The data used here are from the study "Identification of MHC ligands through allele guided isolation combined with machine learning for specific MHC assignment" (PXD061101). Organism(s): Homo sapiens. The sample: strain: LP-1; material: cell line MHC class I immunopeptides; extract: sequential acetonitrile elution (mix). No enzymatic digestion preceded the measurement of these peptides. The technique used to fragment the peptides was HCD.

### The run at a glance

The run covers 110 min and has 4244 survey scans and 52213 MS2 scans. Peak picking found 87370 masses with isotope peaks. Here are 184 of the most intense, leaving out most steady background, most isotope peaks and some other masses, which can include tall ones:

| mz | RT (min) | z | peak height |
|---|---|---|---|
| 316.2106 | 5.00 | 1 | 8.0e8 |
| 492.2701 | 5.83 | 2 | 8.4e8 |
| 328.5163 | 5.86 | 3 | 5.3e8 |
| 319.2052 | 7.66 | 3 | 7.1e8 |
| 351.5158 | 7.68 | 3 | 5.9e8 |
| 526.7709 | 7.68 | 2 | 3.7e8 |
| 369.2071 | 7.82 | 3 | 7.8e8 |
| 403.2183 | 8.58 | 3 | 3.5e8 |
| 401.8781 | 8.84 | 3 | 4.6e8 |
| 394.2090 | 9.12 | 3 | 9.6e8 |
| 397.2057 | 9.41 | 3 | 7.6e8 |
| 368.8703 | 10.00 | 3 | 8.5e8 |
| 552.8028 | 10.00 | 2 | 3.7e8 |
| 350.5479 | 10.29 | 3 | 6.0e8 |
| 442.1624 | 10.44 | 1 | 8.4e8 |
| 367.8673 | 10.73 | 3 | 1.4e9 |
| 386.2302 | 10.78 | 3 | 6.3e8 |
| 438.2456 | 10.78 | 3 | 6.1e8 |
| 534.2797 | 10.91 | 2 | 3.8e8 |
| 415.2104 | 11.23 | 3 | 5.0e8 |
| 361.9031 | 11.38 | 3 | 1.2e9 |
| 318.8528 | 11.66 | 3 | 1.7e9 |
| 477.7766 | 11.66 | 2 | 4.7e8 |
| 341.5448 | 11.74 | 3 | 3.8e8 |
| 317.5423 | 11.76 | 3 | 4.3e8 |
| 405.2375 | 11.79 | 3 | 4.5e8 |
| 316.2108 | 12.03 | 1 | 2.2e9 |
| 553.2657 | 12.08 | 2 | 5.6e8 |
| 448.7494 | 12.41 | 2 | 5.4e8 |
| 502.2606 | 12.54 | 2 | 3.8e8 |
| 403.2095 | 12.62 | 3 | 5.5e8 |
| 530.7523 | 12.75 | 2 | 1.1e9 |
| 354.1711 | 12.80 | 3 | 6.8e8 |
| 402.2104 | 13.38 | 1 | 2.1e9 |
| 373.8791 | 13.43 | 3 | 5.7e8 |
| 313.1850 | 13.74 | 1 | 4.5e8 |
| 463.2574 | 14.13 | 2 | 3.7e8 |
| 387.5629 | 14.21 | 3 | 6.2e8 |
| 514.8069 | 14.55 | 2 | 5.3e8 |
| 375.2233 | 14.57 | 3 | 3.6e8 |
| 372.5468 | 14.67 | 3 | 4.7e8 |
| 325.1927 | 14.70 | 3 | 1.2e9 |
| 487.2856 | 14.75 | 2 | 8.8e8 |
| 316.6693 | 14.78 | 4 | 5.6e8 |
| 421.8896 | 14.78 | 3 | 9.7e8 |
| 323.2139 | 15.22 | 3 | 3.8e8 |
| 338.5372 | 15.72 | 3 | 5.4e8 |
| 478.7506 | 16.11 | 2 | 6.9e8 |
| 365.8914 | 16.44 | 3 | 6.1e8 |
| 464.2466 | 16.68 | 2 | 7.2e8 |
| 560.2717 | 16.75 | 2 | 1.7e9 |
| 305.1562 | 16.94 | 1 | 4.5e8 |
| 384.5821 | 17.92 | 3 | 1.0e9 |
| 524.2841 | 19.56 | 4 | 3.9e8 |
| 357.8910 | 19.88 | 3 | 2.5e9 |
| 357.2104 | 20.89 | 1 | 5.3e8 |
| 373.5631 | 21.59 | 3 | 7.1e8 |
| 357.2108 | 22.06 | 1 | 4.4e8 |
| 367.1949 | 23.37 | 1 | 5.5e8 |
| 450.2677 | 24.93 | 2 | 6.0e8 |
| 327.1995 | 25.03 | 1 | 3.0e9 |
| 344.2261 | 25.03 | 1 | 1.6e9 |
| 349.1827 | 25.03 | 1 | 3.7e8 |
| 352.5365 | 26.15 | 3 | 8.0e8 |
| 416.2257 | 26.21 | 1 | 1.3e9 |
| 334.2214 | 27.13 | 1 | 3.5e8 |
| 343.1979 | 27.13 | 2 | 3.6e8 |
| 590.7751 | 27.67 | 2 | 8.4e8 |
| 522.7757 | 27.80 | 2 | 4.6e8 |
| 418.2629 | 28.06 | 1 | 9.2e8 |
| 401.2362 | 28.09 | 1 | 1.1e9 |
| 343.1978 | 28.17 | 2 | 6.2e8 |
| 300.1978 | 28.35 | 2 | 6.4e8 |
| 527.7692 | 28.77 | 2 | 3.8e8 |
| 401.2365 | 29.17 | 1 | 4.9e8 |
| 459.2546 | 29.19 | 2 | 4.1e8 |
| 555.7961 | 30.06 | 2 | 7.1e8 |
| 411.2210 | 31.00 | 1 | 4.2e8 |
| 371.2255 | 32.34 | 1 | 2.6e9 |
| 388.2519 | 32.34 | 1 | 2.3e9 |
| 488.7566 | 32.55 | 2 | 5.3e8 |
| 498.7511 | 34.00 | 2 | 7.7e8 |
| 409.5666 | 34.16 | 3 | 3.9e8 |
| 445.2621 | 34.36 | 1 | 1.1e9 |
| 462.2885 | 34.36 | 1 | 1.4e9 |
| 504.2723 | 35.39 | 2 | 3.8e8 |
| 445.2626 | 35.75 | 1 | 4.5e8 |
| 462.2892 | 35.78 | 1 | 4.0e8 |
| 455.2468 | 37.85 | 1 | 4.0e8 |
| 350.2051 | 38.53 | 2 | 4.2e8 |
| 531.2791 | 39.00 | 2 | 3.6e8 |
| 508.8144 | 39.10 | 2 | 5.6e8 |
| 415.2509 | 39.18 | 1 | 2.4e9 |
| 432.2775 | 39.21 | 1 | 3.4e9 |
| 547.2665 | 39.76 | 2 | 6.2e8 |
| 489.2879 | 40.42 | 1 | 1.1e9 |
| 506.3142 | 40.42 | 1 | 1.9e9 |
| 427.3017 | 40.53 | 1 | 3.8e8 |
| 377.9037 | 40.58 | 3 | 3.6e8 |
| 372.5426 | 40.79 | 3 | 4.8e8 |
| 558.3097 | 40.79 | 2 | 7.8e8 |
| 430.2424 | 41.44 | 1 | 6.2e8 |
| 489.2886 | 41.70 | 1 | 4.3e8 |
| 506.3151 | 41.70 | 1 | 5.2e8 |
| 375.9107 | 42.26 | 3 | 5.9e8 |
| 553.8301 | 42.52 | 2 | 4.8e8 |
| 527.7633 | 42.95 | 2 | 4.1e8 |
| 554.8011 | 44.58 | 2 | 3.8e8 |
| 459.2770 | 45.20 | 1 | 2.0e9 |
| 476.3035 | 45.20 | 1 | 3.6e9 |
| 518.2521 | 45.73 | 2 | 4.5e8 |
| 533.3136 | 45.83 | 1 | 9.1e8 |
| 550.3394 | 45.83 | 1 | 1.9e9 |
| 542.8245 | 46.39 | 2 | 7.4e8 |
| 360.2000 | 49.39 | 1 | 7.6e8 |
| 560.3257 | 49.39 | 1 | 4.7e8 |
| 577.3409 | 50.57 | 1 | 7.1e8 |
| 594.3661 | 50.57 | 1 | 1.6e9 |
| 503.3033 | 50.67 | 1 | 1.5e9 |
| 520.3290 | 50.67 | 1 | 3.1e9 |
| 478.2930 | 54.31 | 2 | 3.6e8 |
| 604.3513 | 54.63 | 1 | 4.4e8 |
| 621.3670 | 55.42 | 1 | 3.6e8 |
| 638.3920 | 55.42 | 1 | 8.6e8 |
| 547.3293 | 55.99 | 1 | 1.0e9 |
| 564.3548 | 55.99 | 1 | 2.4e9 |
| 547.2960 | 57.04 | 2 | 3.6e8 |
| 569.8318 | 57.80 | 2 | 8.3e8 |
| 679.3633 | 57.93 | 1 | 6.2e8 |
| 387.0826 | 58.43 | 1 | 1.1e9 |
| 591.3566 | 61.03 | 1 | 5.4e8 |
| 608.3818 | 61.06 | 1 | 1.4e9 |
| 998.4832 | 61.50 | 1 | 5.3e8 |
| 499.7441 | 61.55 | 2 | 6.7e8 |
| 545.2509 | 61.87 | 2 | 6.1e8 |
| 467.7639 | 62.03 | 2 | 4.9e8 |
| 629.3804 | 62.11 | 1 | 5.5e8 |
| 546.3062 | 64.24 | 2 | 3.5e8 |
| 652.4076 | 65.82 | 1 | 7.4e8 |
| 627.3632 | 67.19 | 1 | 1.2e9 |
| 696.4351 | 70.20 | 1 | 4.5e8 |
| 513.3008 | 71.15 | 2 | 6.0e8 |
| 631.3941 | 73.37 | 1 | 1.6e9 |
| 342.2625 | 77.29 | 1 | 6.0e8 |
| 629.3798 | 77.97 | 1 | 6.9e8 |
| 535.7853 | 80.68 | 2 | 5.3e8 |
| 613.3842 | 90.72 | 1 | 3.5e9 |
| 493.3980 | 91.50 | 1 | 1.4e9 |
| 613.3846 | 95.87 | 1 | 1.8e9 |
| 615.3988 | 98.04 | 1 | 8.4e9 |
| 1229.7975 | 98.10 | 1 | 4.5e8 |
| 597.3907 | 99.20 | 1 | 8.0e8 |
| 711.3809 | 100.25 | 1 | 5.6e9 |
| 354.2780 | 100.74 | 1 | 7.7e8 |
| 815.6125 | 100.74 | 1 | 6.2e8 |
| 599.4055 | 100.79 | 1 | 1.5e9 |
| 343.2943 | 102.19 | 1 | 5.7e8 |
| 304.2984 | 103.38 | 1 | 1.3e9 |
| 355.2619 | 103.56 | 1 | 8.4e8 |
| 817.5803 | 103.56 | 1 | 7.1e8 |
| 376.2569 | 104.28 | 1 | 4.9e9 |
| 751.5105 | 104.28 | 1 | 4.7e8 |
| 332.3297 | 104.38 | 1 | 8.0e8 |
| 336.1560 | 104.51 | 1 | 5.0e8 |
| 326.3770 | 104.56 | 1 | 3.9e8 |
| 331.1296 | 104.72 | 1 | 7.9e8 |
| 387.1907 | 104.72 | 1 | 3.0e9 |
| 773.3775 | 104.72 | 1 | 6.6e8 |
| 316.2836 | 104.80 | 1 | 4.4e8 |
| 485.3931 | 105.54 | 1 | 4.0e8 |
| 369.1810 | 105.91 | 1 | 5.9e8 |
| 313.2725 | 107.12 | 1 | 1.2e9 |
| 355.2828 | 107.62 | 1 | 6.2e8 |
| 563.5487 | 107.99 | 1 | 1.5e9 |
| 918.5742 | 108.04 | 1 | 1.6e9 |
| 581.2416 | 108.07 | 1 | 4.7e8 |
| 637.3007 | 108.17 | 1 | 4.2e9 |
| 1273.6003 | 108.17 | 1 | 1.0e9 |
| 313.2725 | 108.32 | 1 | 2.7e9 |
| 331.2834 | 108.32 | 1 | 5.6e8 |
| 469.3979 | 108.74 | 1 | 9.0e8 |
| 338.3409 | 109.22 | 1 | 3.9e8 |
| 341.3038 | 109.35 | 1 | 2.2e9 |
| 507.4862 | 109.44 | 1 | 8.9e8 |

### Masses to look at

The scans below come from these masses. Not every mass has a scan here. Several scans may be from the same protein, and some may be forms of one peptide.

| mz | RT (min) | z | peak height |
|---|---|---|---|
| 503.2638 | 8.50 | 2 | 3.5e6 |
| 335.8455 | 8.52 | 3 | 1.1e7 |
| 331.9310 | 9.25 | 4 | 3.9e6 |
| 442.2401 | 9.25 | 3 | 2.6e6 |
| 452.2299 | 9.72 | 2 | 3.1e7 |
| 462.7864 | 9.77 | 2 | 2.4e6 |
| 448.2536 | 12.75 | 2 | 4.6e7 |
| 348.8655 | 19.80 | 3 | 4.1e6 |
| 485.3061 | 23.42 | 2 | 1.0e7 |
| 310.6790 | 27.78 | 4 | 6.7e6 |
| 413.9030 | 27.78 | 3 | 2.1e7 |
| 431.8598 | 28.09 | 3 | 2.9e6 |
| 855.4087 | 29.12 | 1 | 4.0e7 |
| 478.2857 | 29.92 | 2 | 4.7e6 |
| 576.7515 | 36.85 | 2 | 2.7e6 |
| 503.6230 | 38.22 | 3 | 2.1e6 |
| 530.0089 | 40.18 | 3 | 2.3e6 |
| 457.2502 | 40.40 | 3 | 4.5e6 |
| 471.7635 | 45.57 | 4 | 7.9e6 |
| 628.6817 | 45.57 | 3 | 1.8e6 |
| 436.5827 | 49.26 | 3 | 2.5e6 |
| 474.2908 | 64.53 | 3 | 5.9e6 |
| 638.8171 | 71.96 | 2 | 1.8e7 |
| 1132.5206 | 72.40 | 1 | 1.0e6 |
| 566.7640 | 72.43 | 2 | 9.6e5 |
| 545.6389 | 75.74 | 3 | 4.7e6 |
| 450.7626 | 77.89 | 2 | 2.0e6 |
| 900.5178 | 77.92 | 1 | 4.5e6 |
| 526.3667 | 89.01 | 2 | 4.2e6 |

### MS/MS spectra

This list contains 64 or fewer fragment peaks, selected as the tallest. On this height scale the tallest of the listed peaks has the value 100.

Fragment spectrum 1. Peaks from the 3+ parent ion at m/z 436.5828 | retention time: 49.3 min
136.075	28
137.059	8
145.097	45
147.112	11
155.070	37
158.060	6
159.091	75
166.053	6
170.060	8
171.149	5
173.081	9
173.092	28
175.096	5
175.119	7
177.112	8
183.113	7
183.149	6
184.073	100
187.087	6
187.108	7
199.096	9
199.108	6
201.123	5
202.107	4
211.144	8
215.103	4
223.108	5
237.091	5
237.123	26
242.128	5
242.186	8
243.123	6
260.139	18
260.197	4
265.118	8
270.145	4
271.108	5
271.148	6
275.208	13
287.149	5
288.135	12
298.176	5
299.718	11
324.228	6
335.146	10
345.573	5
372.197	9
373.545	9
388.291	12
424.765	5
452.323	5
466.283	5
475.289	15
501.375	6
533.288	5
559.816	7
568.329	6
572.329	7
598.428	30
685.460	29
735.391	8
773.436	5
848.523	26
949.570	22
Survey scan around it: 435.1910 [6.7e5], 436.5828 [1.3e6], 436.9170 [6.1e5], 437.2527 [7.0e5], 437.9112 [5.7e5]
Hits:
  ATWTYSPLLKK (confidence 99%)
Marked peaks: 147.112 y1, 275.208 y2, 388.291 y3, 501.375 y4, 598.428 y5, 299.718 y5(2+), 685.460 y6, 848.523 y7, 424.765 y7(2+), 949.570 y8, 475.289 y8(2+), 568.329 y9(2+), 173.092 b2, 466.283 y8-H2O(2+), 559.816 y9-NH3(2+), 145.097 a2, 183.149 internal PL-CO, 211.144 internal PL, 237.123 internal TY-CO, 242.186 internal LK, 260.139 internal TW-CO, 265.118 internal TY, 288.135 internal TW, 298.176 internal SPL, 324.228 internal PLL, 452.323 internal PLLK, 136.075 immonium Y, 159.091 immonium W

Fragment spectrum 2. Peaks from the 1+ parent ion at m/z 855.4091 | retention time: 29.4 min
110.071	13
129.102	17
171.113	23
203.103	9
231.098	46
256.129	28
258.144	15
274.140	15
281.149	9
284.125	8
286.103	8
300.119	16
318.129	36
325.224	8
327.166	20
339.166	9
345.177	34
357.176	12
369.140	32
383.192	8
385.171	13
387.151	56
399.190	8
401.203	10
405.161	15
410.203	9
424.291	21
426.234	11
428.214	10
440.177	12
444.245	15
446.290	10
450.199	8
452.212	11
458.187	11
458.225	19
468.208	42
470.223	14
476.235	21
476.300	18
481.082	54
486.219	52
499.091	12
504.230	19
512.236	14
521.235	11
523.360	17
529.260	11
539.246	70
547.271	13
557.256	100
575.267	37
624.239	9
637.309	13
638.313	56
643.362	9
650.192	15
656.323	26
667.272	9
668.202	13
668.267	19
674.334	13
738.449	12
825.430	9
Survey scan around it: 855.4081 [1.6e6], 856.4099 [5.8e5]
Hits:
  TESSVAVY (confidence 90%)
Marked peaks: 281.149 y2, 231.098 b2, 318.129 b3, 405.161 b4, 504.230 b5, 575.267 b6, 674.334 b7, 387.151 b4-H2O, 486.219 b5-H2O, 557.256 b6-H2O, 656.323 b7-H2O, 203.103 a2, 476.235 a5, 547.271 a6, 256.129 internal SSV-H2O, 258.144 internal SVA, 274.140 internal SSV, 345.177 internal SSVA

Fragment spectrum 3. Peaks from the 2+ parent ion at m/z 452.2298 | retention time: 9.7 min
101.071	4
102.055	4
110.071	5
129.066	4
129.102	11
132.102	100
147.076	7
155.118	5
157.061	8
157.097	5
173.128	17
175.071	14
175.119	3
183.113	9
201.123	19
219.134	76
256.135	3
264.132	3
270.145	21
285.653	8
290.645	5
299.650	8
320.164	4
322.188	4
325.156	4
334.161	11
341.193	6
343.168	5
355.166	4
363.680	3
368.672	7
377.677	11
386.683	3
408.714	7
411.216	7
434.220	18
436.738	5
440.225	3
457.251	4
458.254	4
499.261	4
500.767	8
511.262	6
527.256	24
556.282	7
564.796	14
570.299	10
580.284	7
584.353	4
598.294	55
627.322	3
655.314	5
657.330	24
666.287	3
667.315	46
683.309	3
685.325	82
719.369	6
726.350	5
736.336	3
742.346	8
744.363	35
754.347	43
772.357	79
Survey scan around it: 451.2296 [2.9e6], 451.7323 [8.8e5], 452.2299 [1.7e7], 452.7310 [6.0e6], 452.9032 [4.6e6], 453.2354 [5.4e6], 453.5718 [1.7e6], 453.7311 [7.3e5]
Hits:
  SPRGEASSL (confidence 99%)
Marked peaks: 132.102 y1, 219.134 y2, 719.369 y7, 408.714 y8(2+), 341.193 b3, 527.256 b5, 264.132 b5(2+), 598.294 b6, 299.650 b6(2+), 685.325 b7, 343.168 b7(2+), 772.357 b8, 386.683 b8(2+), 201.123 y2-H2O, 580.284 b6-H2O, 290.645 b6-H2O(2+), 667.315 b7-H2O, 334.161 b7-H2O(2+), 754.347 b8-H2O, 377.677 b8-H2O(2+), 157.097 a2, 499.261 a5, 570.299 a6, 657.330 a7, 744.363 a8, 147.076 internal SS-CO, 157.061 internal SS-H2O, 175.071 internal SS, 440.225 internal PRGE, 511.262 internal PRGEA, 102.055 immonium E

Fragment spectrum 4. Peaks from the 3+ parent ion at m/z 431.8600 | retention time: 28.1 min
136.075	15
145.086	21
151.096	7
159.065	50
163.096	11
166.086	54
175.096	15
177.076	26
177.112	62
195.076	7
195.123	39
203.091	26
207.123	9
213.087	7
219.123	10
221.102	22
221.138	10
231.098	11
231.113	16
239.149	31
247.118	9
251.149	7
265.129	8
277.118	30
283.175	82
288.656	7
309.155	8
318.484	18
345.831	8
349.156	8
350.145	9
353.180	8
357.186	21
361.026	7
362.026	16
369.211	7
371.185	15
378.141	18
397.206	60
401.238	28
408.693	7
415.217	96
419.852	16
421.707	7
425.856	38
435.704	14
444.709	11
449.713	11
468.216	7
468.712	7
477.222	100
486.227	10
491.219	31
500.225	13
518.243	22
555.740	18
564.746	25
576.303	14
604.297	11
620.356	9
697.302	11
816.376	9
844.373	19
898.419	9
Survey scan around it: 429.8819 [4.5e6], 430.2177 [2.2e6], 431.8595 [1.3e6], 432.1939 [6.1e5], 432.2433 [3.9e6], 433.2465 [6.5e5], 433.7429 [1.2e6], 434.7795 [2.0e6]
Hits:
  EEHYRFHEF (confidence 99%)
Marked peaks: 166.086 y1, 898.419 y6, 449.713 y6(2+), 518.243 y7(2+), 345.831 y7(3+), 500.225 b7(2+), 564.746 b8(2+), 277.118 y2-H2O, 378.141 b3-H2O, 697.302 b5-H2O, 349.156 b5-H2O(2+), 844.373 b6-H2O, 491.219 b7-H2O(2+), 555.740 b8-H2O(2+), 231.098 a2, 425.856 parent-H2O(3+), 604.297 internal HYRF, 136.075 immonium Y

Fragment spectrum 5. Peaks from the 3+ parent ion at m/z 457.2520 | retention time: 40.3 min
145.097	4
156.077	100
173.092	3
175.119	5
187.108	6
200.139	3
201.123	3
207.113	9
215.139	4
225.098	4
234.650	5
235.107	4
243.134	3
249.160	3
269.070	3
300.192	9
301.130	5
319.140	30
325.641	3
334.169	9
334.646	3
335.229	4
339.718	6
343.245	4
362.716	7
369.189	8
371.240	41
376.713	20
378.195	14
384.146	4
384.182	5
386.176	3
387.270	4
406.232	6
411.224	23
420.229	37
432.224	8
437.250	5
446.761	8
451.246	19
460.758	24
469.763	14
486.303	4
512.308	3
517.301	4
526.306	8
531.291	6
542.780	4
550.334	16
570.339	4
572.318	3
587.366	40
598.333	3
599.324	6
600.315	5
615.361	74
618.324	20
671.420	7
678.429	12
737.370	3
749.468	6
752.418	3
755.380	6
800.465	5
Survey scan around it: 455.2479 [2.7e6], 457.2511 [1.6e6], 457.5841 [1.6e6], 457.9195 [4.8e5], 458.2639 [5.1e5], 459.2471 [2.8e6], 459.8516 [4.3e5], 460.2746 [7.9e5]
Hits:
  RTLPFHSVIYH (confidence 99%)
Marked peaks: 156.077 y1, 319.140 y2, 432.224 y3, 531.291 y4, 618.324 y5, 755.380 y6, 378.195 y6(2+), 371.240 b3, 234.650 b4(2+), 615.361 b5, 752.418 b6, 376.713 b6(2+), 420.229 b7(2+), 469.763 b8(2+), 526.306 b9(2+), 301.130 y2-H2O, 600.315 y5-H2O, 737.370 y6-H2O, 369.189 y6-H2O(2+), 598.333 b5-NH3, 411.224 b7-H2O(2+), 460.758 b8-H2O(2+), 517.301 b9-H2O(2+), 599.324 b10-NH3(2+), 343.245 a3, 587.366 a5, 451.246 parent-H2O(3+), 187.108 internal SV, 215.139 internal TL, 225.098 internal HS, 300.192 internal SVI, 437.250 internal HSVI

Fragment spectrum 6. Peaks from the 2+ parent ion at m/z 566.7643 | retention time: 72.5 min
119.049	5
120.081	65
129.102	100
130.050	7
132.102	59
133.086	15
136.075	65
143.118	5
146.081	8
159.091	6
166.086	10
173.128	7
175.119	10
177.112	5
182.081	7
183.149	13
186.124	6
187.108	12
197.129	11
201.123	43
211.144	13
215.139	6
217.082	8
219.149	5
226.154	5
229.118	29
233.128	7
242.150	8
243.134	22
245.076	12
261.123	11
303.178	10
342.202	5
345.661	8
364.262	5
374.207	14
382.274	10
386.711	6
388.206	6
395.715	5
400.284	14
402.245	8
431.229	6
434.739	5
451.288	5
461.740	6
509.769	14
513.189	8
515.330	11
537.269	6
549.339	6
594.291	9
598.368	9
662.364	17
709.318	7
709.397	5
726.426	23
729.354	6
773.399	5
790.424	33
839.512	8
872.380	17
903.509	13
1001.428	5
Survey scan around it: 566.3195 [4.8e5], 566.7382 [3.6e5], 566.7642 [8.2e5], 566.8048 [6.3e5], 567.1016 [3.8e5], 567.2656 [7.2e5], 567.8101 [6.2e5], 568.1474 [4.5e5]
Hits:
  YPIYGYDEL (confidence 90%)
Marked peaks: 132.102 y1, 261.123 b2, 374.207 b3, 537.269 b4, 594.291 b5, 872.380 b7, 1001.428 b8, 243.134 y2-H2O, 233.128 a2, 431.229 internal PIYG, 709.318 internal PIYGYD, 136.075 immonium Y

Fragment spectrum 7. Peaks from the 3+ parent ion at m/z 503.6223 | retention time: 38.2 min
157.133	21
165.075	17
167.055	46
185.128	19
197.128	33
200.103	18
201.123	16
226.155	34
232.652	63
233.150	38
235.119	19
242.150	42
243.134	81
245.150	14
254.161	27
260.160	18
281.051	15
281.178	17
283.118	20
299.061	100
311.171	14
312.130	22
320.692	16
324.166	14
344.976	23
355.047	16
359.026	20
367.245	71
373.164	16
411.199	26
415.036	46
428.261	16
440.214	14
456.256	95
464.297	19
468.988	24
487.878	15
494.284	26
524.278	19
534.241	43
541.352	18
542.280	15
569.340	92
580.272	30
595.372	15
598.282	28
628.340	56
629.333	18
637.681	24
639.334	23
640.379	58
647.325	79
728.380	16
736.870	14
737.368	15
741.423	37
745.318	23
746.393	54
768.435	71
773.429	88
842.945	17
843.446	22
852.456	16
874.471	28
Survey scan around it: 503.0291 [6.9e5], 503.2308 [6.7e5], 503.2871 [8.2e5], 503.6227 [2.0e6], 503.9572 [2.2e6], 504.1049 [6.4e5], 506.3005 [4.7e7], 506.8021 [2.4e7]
Hits:
  REAVIAQISSHVKA (confidence 90%)
Marked peaks: 628.340 y6, 741.423 y7, 456.256 b4, 569.340 b5, 640.379 b6, 320.692 b6(2+), 768.435 b7, 201.123 y2-NH3, 524.278 y5-NH3, 852.456 y8-NH3, 428.261 a4, 312.130 internal SSH, 324.166 internal SHV, 411.199 internal SSHV

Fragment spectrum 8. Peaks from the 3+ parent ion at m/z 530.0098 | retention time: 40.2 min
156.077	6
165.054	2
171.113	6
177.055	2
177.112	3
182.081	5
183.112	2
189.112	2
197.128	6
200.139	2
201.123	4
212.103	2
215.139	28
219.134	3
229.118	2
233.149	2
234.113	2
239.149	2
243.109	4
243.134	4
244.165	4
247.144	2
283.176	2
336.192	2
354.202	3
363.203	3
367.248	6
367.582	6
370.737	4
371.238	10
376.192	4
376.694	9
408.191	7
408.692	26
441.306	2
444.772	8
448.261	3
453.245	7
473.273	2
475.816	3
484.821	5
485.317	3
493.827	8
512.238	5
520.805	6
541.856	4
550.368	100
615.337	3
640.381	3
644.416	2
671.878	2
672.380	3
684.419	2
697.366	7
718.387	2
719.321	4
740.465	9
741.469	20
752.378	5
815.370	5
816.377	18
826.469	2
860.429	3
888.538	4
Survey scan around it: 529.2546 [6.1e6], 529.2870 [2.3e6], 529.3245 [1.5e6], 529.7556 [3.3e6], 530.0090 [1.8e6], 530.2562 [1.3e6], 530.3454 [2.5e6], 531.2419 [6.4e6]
Hits: no reliable match

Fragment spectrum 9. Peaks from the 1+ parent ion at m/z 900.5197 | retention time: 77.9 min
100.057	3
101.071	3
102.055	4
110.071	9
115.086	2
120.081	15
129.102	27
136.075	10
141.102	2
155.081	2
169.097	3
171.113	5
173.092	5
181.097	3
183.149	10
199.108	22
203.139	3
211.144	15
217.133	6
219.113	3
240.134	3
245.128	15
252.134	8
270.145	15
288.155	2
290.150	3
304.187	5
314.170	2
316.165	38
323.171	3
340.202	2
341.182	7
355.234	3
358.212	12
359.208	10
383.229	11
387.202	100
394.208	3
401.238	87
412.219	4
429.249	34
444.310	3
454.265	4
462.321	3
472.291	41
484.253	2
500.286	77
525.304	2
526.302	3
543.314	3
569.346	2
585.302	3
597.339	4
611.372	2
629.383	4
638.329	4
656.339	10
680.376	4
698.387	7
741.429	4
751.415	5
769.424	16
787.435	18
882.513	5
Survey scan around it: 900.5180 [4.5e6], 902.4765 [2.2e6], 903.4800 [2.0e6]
Hits:
  IPFAAPTAL (confidence 99%)
Marked peaks: 203.139 y2, 304.187 y3, 401.238 y4, 543.314 y6, 787.435 y8, 211.144 b2, 358.212 b3, 429.249 b4, 500.286 b5, 597.339 b6, 698.387 b7, 769.424 b8, 383.229 y4-H2O, 454.265 y5-H2O, 525.304 y6-H2O, 680.376 b7-H2O, 751.415 b8-H2O, 183.149 a2, 472.291 a5, 569.346 a6, 741.429 a8, 882.513 parent-H2O, 141.102 internal AP-CO, 155.081 internal TA-H2O, 169.097 internal AP, 171.113 internal PT-CO, 173.092 internal TA, 181.097 internal PT-H2O, 199.108 internal PT, 217.133 internal PF-CO, 219.113 internal FA, 240.134 internal AAP, 245.128 internal PF, 252.134 internal APT-H2O, 270.145 internal APT, 290.150 internal FAA, 316.165 internal PFA, 341.182 internal AAPT, 387.202 internal PFAA, 484.253 internal PFAAP, 585.302 internal PFAAPT, 120.081 immonium F

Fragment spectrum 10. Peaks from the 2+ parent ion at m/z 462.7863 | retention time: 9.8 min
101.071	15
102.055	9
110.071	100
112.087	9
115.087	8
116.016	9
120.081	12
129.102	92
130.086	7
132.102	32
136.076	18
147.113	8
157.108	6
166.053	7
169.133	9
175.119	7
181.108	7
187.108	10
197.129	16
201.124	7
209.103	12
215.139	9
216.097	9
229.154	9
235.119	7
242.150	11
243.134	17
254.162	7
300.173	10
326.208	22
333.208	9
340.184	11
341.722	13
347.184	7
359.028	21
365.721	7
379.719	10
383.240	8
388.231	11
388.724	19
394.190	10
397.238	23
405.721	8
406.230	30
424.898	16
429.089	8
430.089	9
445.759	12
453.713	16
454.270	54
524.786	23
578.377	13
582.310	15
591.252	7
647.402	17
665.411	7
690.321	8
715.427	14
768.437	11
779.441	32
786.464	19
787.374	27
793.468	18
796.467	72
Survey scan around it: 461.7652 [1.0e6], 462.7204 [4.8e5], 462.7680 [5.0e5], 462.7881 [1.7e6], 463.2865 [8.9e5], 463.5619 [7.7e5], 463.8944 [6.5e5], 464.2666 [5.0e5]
Hits:
  KPRPVSQL (confidence 80%)
Marked peaks: 132.102 y1, 796.467 y7, 578.377 b5, 665.411 b6, 333.208 b6(2+), 793.468 b7, 397.238 b7(2+), 242.150 y2-H2O, 243.134 y2-NH3, 779.441 y7-NH3, 647.402 b6-H2O, 388.231 b7-H2O(2+), 388.724 b7-NH3(2+), 454.270 parent-NH3(2+), 101.071 immonium Q, 112.087 immonium R-NH3

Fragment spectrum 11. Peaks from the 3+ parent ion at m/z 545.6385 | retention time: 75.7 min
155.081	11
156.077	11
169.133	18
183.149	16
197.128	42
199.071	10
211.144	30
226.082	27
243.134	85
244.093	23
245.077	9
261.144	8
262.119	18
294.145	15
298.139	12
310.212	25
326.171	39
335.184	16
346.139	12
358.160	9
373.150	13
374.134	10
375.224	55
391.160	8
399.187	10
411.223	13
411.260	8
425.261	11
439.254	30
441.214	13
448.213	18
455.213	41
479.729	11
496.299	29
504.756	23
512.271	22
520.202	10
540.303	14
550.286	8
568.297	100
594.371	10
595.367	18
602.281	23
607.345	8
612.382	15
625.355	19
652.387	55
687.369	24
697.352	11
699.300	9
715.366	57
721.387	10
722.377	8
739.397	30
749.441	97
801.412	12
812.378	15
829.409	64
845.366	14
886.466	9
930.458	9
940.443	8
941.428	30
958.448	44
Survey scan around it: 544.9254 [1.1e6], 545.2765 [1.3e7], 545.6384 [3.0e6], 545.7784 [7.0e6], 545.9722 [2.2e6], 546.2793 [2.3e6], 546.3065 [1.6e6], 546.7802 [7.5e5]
Hits:
  TPAELINFPGVALRH (confidence 99%)
Marked peaks: 156.077 y1, 425.261 y3, 496.299 y4, 595.367 y5, 652.387 y6, 749.441 y7, 375.224 y7(2+), 399.187 b4, 512.271 b5, 625.355 b6, 739.397 b7, 886.466 b8, 607.345 b6-H2O, 721.387 b7-H2O, 722.377 b7-NH3, 298.139 internal PAE, 411.223 internal PAEL, 594.371 internal PGVALR

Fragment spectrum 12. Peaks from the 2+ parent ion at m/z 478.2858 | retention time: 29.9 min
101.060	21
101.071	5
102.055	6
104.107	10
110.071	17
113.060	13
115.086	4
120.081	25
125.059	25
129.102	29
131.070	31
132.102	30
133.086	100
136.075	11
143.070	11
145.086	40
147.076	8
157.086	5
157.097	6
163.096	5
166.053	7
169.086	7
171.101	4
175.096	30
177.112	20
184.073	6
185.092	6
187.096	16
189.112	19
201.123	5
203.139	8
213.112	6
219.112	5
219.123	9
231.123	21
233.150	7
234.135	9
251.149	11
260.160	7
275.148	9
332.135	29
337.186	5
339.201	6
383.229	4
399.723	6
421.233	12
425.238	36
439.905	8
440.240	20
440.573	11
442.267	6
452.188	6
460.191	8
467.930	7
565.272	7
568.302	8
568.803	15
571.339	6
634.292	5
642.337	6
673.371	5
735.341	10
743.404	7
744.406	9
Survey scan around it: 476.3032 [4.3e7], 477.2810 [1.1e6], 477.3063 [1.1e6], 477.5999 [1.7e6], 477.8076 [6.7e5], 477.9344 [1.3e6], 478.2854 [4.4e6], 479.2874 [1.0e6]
Hits: unidentified

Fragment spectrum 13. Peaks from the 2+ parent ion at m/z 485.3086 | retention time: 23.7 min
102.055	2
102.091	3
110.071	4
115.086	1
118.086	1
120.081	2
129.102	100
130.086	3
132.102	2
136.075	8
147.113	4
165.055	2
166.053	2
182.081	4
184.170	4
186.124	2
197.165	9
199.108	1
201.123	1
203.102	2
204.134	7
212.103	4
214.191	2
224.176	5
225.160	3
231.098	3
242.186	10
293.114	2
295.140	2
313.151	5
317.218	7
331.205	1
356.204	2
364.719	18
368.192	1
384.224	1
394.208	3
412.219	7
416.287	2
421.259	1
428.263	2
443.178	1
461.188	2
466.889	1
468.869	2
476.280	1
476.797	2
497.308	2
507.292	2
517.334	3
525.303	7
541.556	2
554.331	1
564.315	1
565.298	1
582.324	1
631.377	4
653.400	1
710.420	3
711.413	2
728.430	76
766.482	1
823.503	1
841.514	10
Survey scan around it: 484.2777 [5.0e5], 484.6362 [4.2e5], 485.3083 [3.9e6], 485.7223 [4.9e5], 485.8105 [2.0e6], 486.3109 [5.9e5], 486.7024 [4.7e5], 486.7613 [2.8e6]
Hits:
  KLPNTVLGK (confidence 99%)
Marked peaks: 147.113 y1, 204.134 y2, 317.218 y3, 416.287 y4, 517.334 y5, 631.377 y6, 728.430 y7, 364.719 y7(2+), 841.514 y8, 421.259 y8(2+), 242.186 b2, 554.331 b5, 653.400 b6, 766.482 b7, 823.503 b8, 129.102 y1-H2O, 130.086 y1-NH3, 186.124 y2-H2O, 710.420 y7-H2O, 356.204 y7-NH3(2+), 224.176 b2-H2O, 225.160 b2-NH3, 214.191 a2, 476.797 parent-NH3(2+), 201.123 internal TV, 212.103 internal PN, 295.140 internal PNT-H2O, 313.151 internal PNT, 412.219 internal PNTV, 525.303 internal PNTVL, 582.324 internal PNTVLG

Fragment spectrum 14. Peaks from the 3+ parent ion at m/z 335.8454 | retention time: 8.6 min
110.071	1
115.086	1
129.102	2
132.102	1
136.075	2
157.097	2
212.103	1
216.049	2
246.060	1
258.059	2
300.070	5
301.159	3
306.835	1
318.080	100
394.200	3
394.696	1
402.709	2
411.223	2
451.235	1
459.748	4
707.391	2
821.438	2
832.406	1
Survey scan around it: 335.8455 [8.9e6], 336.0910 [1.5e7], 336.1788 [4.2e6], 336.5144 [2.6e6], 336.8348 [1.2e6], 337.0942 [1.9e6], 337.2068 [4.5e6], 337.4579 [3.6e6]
Hits:
  SPNGHRPQL (confidence 90%)
Marked peaks: 132.102 y1, 707.391 y6, 821.438 y7, 411.223 y7(2+), 459.748 y8(2+), 306.835 y8(3+), 402.709 y7-NH3(2+), 451.235 y8-NH3(2+), 157.097 a2, 110.071 immonium H

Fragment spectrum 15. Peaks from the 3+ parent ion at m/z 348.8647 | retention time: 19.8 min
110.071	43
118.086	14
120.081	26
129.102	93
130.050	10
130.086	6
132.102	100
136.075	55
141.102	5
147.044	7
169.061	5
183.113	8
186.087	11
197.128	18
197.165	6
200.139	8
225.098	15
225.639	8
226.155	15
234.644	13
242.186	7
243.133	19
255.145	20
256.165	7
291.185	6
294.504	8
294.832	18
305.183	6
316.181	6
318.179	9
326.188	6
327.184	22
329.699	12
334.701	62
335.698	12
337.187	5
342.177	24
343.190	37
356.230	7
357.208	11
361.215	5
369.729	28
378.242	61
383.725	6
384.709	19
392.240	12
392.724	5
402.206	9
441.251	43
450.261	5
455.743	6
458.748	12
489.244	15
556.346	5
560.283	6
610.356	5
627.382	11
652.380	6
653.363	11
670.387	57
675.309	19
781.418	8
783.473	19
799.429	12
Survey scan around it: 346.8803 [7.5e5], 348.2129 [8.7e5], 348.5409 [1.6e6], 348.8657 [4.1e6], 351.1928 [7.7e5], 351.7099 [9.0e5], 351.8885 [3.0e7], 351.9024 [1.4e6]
Hits:
  KLKDAFSHV (confidence 99%)
Marked peaks: 118.086 y1, 255.145 y2, 342.177 y3, 489.244 y4, 560.283 y5, 675.309 y6, 402.206 y7(2+), 458.748 y8(2+), 242.186 b2, 556.346 b5, 234.644 b4-NH3(2+), 455.743 b8-NH3(2+), 343.190 parent-NH3(3+), 110.071 immonium H, 120.081 immonium F

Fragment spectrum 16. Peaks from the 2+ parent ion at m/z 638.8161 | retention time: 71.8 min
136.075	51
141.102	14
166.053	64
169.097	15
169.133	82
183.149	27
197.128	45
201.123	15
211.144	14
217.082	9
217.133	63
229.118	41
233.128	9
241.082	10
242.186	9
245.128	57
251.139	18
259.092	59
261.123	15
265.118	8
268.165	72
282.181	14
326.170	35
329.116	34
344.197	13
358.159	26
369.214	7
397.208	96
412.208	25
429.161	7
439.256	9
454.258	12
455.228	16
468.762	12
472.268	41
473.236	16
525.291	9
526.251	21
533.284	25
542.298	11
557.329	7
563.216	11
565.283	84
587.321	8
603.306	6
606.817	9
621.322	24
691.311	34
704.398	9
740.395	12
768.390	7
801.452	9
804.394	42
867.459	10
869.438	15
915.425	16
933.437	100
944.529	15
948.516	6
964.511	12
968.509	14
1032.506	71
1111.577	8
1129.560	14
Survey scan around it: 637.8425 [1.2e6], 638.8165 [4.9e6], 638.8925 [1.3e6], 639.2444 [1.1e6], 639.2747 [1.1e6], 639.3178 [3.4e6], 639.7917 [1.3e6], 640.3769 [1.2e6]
Hits:
  FPVEIKSFYM(ox) (confidence 99%)
Marked peaks: 166.053 y1, 329.116 y2, 563.216 y4, 691.311 y5, 804.394 y6, 933.437 y7, 1032.506 y8, 1129.560 y9, 565.283 y9(2+), 245.128 b2, 344.197 b3, 473.236 b4, 801.452 b7, 948.516 b8, 1111.577 b9, 265.118 y2-CH4SO, 740.395 y6-CH4SO, 869.438 y7-CH4SO, 915.425 y7-H2O, 968.509 y8-CH4SO, 533.284 y9-CH4SO(2+), 455.228 b4-H2O, 217.133 a2, 606.817 parent-CH4SO(2+), 169.133 internal PV-CO, 197.128 internal PV, 201.123 internal VE-CO, 229.118 internal VE, 242.186 internal IK, 326.170 internal PVE, 439.256 internal PVEI, 136.075 immonium Y

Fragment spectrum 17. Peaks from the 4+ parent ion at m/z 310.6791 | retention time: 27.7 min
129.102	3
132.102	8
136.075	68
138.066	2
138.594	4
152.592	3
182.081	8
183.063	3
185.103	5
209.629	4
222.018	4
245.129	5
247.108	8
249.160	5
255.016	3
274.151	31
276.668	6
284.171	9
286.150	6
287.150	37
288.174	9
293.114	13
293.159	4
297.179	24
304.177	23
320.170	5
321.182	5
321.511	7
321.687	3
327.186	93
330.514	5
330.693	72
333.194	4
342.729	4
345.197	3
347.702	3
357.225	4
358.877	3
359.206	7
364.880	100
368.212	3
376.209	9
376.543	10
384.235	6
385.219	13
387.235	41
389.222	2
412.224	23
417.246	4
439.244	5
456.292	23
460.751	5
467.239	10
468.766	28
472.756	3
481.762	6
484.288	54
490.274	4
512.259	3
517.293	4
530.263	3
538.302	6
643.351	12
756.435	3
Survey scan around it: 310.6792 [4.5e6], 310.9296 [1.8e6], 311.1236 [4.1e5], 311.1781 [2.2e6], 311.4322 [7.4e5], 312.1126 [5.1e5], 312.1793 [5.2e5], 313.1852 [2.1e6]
Hits:
  FRYLSRREL (confidence 99%)
Marked peaks: 132.102 y1, 417.246 y3, 330.693 y5(2+), 387.235 y6(2+), 468.766 y7(2+), 364.880 y8(3+), 304.177 b2, 152.592 b2(2+), 467.239 b3, 643.351 y5-NH3, 321.687 y5-H2O(2+), 756.435 y6-NH3, 538.302 y8-NH3(2+), 287.150 b2-NH3, 439.244 a3, 286.150 internal RE, 320.170 internal RY, 357.225 internal LSR, 136.075 immonium Y

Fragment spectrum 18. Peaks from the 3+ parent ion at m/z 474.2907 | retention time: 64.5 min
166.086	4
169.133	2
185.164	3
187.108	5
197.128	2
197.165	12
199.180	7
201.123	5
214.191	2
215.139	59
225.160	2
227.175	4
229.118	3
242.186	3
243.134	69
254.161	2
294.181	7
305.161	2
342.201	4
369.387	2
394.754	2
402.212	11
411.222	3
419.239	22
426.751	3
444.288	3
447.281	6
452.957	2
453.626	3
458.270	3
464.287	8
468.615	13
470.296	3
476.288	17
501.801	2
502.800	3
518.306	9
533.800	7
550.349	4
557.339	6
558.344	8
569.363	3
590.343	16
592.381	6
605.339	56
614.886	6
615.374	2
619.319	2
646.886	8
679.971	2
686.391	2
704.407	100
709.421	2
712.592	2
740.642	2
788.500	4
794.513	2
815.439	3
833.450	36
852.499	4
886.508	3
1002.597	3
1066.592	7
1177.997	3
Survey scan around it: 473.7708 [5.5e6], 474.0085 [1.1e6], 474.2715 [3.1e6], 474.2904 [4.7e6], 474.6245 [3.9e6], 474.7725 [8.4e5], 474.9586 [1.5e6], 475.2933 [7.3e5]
Hits:
  KILDVM(ox)LKGLFK (confidence 99%)
Marked peaks: 294.181 y2, 464.287 y4, 592.381 y5, 852.499 y7, 426.751 y7(2+), 476.288 y8(2+), 1066.592 y9, 533.800 y9(2+), 590.343 y10(2+), 646.886 y11(2+), 242.186 b2, 470.296 b4, 569.363 b5, 788.500 y7-CH4SO, 394.754 y7-CH4SO(2+), 444.288 y8-CH4SO(2+), 1002.597 y9-CH4SO, 501.801 y9-CH4SO(2+), 558.344 y10-CH4SO(2+), 614.886 y11-CH4SO(2+), 225.160 b2-NH3, 169.133 b3-H2O(2+), 214.191 a2, 452.957 parent-CH4SO(3+), 468.615 parent-NH3(3+)

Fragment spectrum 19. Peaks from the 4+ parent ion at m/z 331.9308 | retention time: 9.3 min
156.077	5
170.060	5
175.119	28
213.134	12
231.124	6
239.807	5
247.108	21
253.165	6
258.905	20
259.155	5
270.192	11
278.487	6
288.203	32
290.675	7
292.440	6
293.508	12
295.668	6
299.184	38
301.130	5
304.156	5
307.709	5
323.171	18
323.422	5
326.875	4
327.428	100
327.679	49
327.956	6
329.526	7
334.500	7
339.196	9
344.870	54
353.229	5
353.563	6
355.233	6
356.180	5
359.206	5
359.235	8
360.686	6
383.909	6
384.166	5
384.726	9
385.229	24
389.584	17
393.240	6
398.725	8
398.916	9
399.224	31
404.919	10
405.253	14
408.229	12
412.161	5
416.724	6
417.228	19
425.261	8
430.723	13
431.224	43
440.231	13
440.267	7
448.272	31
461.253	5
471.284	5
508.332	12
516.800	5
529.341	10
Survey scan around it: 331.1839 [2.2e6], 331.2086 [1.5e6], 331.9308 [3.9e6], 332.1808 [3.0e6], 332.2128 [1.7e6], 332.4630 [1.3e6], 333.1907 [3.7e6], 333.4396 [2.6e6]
Hits:
  EYHWRKHLR (confidence 99%)
Marked peaks: 175.119 y1, 288.203 y2, 425.261 y3, 213.134 y3(2+), 355.233 y5(2+), 448.272 y6(2+), 299.184 y6(3+), 516.800 y7(2+), 344.870 y7(3+), 258.905 y7(4+), 399.224 y8(3+), 270.192 y2-H2O, 412.161 b3-H2O, 327.428 parent-H2O(4+), 301.130 internal YH, 471.284 internal WRK, 259.155 y7(4+) iso1, 327.679 parent-H2O(4+) iso1

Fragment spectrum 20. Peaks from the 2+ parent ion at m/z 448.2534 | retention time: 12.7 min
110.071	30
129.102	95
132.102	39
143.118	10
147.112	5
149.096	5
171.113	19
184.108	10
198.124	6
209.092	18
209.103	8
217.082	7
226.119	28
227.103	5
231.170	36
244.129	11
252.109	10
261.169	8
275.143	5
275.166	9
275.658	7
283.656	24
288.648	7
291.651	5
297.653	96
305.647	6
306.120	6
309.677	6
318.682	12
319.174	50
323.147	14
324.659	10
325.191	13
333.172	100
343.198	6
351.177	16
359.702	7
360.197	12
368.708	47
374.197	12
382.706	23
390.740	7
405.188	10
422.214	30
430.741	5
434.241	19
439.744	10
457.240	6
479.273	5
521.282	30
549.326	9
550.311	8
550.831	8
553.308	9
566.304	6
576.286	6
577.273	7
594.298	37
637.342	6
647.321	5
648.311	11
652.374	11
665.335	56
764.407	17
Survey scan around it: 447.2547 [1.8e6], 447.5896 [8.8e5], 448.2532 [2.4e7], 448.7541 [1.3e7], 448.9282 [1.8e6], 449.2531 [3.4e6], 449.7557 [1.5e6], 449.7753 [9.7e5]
Hits:
  DKVNHAVL (confidence 95%)
Marked peaks: 132.102 y1, 231.170 y2, 553.308 y5, 652.374 y6, 390.740 y7(2+), 244.129 b2, 343.198 b3, 457.240 b4, 594.298 b5, 297.653 b5(2+), 665.335 b6, 333.172 b6(2+), 764.407 b7, 382.706 b7(2+), 226.119 b2-H2O, 227.103 b2-NH3, 576.286 b5-H2O, 577.273 b5-NH3, 288.648 b5-H2O(2+), 647.321 b6-H2O, 648.311 b6-NH3, 324.659 b6-NH3(2+), 566.304 a5, 637.342 a6, 439.744 parent-NH3(2+), 143.118 internal AV-CO, 171.113 internal AV, 209.103 internal HA, 252.109 internal NH, 323.147 internal NHA, 351.177 internal VNH, 422.214 internal VNHA, 479.273 internal KVNH, 110.071 immonium H

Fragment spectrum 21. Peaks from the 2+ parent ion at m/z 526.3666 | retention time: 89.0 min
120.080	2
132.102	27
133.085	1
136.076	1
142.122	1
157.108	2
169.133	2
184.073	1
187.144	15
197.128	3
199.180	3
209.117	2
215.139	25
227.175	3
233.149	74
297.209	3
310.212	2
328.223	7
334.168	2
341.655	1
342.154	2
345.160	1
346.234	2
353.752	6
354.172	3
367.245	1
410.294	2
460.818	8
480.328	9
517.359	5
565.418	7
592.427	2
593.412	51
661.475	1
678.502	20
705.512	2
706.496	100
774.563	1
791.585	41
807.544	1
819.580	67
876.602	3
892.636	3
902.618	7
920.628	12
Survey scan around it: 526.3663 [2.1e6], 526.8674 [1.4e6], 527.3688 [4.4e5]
Hits:
  RPILIIITL (confidence 95%)
Marked peaks: 132.102 y1, 233.149 y2, 346.234 y3, 367.245 b3, 480.328 b4, 593.412 b5, 297.209 b5(2+), 706.496 b6, 353.752 b6(2+), 819.580 b7, 410.294 b7(2+), 920.628 b8, 460.818 b8(2+), 215.139 y2-H2O, 328.223 y3-H2O, 902.618 b8-H2O, 565.418 a5, 678.502 a6, 791.585 a7, 892.636 a8, 517.359 parent-H2O(2+), 199.180 internal IL-CO, 227.175 internal IL

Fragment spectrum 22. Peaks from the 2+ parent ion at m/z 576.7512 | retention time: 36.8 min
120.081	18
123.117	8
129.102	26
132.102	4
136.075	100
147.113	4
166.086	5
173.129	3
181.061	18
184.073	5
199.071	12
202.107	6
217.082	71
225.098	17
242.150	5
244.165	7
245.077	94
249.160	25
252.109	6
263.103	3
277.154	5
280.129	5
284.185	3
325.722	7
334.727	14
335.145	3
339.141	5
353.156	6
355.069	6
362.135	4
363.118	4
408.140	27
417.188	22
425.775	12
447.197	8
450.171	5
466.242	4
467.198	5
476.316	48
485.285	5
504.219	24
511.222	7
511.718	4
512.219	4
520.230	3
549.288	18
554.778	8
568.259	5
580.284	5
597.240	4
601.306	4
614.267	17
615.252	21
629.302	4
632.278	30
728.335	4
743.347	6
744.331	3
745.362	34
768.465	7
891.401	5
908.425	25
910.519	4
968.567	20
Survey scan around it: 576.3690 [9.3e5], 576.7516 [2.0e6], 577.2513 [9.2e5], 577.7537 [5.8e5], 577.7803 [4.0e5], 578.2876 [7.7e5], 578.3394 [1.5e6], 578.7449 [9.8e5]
Hits:
  DEYIQSHNF (confidence 99%)
Marked peaks: 166.086 y1, 280.129 y2, 417.188 y3, 504.219 y4, 632.278 y5, 745.362 y6, 908.425 y7, 245.077 b2, 408.140 b3, 263.103 y2-NH3, 614.267 y5-H2O, 615.252 y5-NH3, 728.335 y6-NH3, 891.401 y7-NH3, 217.082 a2, 225.098 internal SH, 242.150 internal IQ, 249.160 internal YI-CO, 252.109 internal HN, 277.154 internal YI, 335.145 internal QSH-H2O, 339.141 internal SHN, 353.156 internal QSH, 466.242 internal IQSH, 467.198 internal QSHN, 120.081 immonium F, 136.075 immonium Y

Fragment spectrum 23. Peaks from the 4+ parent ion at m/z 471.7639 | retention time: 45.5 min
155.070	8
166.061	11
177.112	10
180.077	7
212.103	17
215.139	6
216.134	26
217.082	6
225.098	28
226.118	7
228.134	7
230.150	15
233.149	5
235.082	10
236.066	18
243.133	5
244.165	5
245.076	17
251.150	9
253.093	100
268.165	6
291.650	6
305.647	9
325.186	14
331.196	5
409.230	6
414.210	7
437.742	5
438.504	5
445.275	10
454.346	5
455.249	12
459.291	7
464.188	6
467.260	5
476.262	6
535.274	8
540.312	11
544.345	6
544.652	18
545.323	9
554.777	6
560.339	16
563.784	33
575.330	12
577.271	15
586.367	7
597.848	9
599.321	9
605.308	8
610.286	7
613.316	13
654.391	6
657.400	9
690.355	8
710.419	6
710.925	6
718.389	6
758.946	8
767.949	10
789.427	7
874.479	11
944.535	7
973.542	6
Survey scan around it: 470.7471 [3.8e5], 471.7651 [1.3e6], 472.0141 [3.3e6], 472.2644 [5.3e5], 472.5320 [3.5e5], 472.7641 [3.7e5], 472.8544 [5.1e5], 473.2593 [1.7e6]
Hits:
  DHPNIIHLEGVVTKSKP (confidence 99%)
Marked peaks: 244.165 y2, 331.196 y3, 459.291 y4, 230.150 y4(2+), 560.339 y5, 944.535 y9, 597.848 y11(2+), 654.391 y12(2+), 710.925 y13(2+), 767.949 y14(2+), 544.652 y15(3+), 253.093 b2, 464.188 b4, 577.271 b5, 690.355 b6, 414.210 b7(2+), 535.274 b9(2+), 563.784 b10(2+), 613.316 b11(2+), 758.946 y14-H2O(2+), 235.082 b2-H2O, 554.777 b10-H2O(2+), 225.098 a2, 467.260 parent-H2O(4+), 212.103 internal PN, 215.139 internal LE-CO, 216.134 internal KS, 228.134 internal NI, 243.133 internal LE, 251.150 internal IH, 325.186 internal PNI, 445.275 internal TKSK, 575.330 internal PNIIH

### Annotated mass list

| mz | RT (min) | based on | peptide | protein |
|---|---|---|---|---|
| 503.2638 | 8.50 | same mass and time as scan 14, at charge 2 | SPNGHRPQL | WASHC2A (or a close relative) |
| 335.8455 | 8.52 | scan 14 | SPNGHRPQL | WASHC2A (or a close relative) |
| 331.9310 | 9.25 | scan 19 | EYHWRKHLR | REST |
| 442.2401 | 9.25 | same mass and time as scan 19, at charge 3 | EYHWRKHLR | REST |
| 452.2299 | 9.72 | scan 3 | SPRGEASSL | YAF2 |
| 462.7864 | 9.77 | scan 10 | KPRPVSQL (uncertain) | YAF2, if the peptide is right |
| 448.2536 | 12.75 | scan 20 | DKVNHAVL | CTSH |
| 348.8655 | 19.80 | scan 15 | KLKDAFSHV | CCDC134 |
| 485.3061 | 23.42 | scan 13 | KLPNTVLGK | EHD1 |
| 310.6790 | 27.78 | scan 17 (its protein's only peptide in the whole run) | FRYLSRREL | KDM2A (rests on one peptide) |
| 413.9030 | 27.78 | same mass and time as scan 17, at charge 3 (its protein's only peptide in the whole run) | FRYLSRREL | KDM2A (rests on one peptide) |
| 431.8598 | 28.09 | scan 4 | EEHYRFHEF | EHD1 (or a close relative) |
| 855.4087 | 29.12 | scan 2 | TESSVAVY | NARS1 |
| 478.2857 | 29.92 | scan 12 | unknown | - |
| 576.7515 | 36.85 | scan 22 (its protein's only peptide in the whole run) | DEYIQSHNF | RALGAPA2 (rests on one peptide) |
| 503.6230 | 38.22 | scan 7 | REAVIAQISSHVKA | ADAM10 |
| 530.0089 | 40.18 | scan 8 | unknown | - |
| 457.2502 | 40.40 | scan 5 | RTLPFHSVIYH | ADAM10 |
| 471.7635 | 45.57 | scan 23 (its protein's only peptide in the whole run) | DHPNIIHLEGVVTKSKP | EPHA5 (rests on one peptide) |
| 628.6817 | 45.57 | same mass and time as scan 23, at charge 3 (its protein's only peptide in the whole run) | DHPNIIHLEGVVTKSKP | EPHA5 (rests on one peptide) |
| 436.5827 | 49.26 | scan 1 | ATWTYSPLLKK | TP73 |
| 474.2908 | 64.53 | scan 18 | KILDVM(ox)LKGLFK | CCDC134 |
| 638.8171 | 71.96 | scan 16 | FPVEIKSFYM(ox) | NARS1 |
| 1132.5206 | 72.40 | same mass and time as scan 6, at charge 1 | YPIYGYDEL | UBAP2 |
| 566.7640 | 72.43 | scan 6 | YPIYGYDEL | UBAP2 |
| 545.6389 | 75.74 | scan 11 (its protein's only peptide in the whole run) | TPAELINFPGVALRH | CGREF1 (rests on one peptide) |
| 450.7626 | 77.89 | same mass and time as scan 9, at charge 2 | IPFAAPTAL | UBAP2 |
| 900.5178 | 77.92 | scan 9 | IPFAAPTAL | UBAP2 |
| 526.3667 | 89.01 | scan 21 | RPILIIITL | TP73 |

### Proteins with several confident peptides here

- Scans 1 and 21: 2 peptides of Tumor protein p73 (TP73, O15350). These scans cover residues 140-150 and 269-277 of its 636 residues.
- Scans 2 and 16: 2 peptides of Asparagine--tRNA ligase, cytoplasmic (NARS1, O43776). These scans cover residues 175-182 and 440-449 of its 548 residues.
- Scans 4 and 13: 2 peptides of EH domain-containing protein 1 (EHD1, Q9H4M9). These scans cover residues 37-45 and 475-483 of its 534 residues. 1 of the peptides could also come from a close relative.
- Scans 5 and 7: 2 peptides of Disintegrin and metalloproteinase domain-containing protein 10 (ADAM10, O14672). These scans cover residues 147-157 and 239-252 of its 748 residues.
- Scans 6 and 9: 2 peptides of Ubiquitin-associated protein 2 (UBAP2, Q5T6F2). These scans cover residues 820-828 and 842-850 of its 1119 residues.
- Scans 15 and 18: 2 peptides of Coiled-coil domain-containing protein 134 (CCDC134, Q9H6E4). These scans cover residues 64-75 and 100-108 of its 229 residues.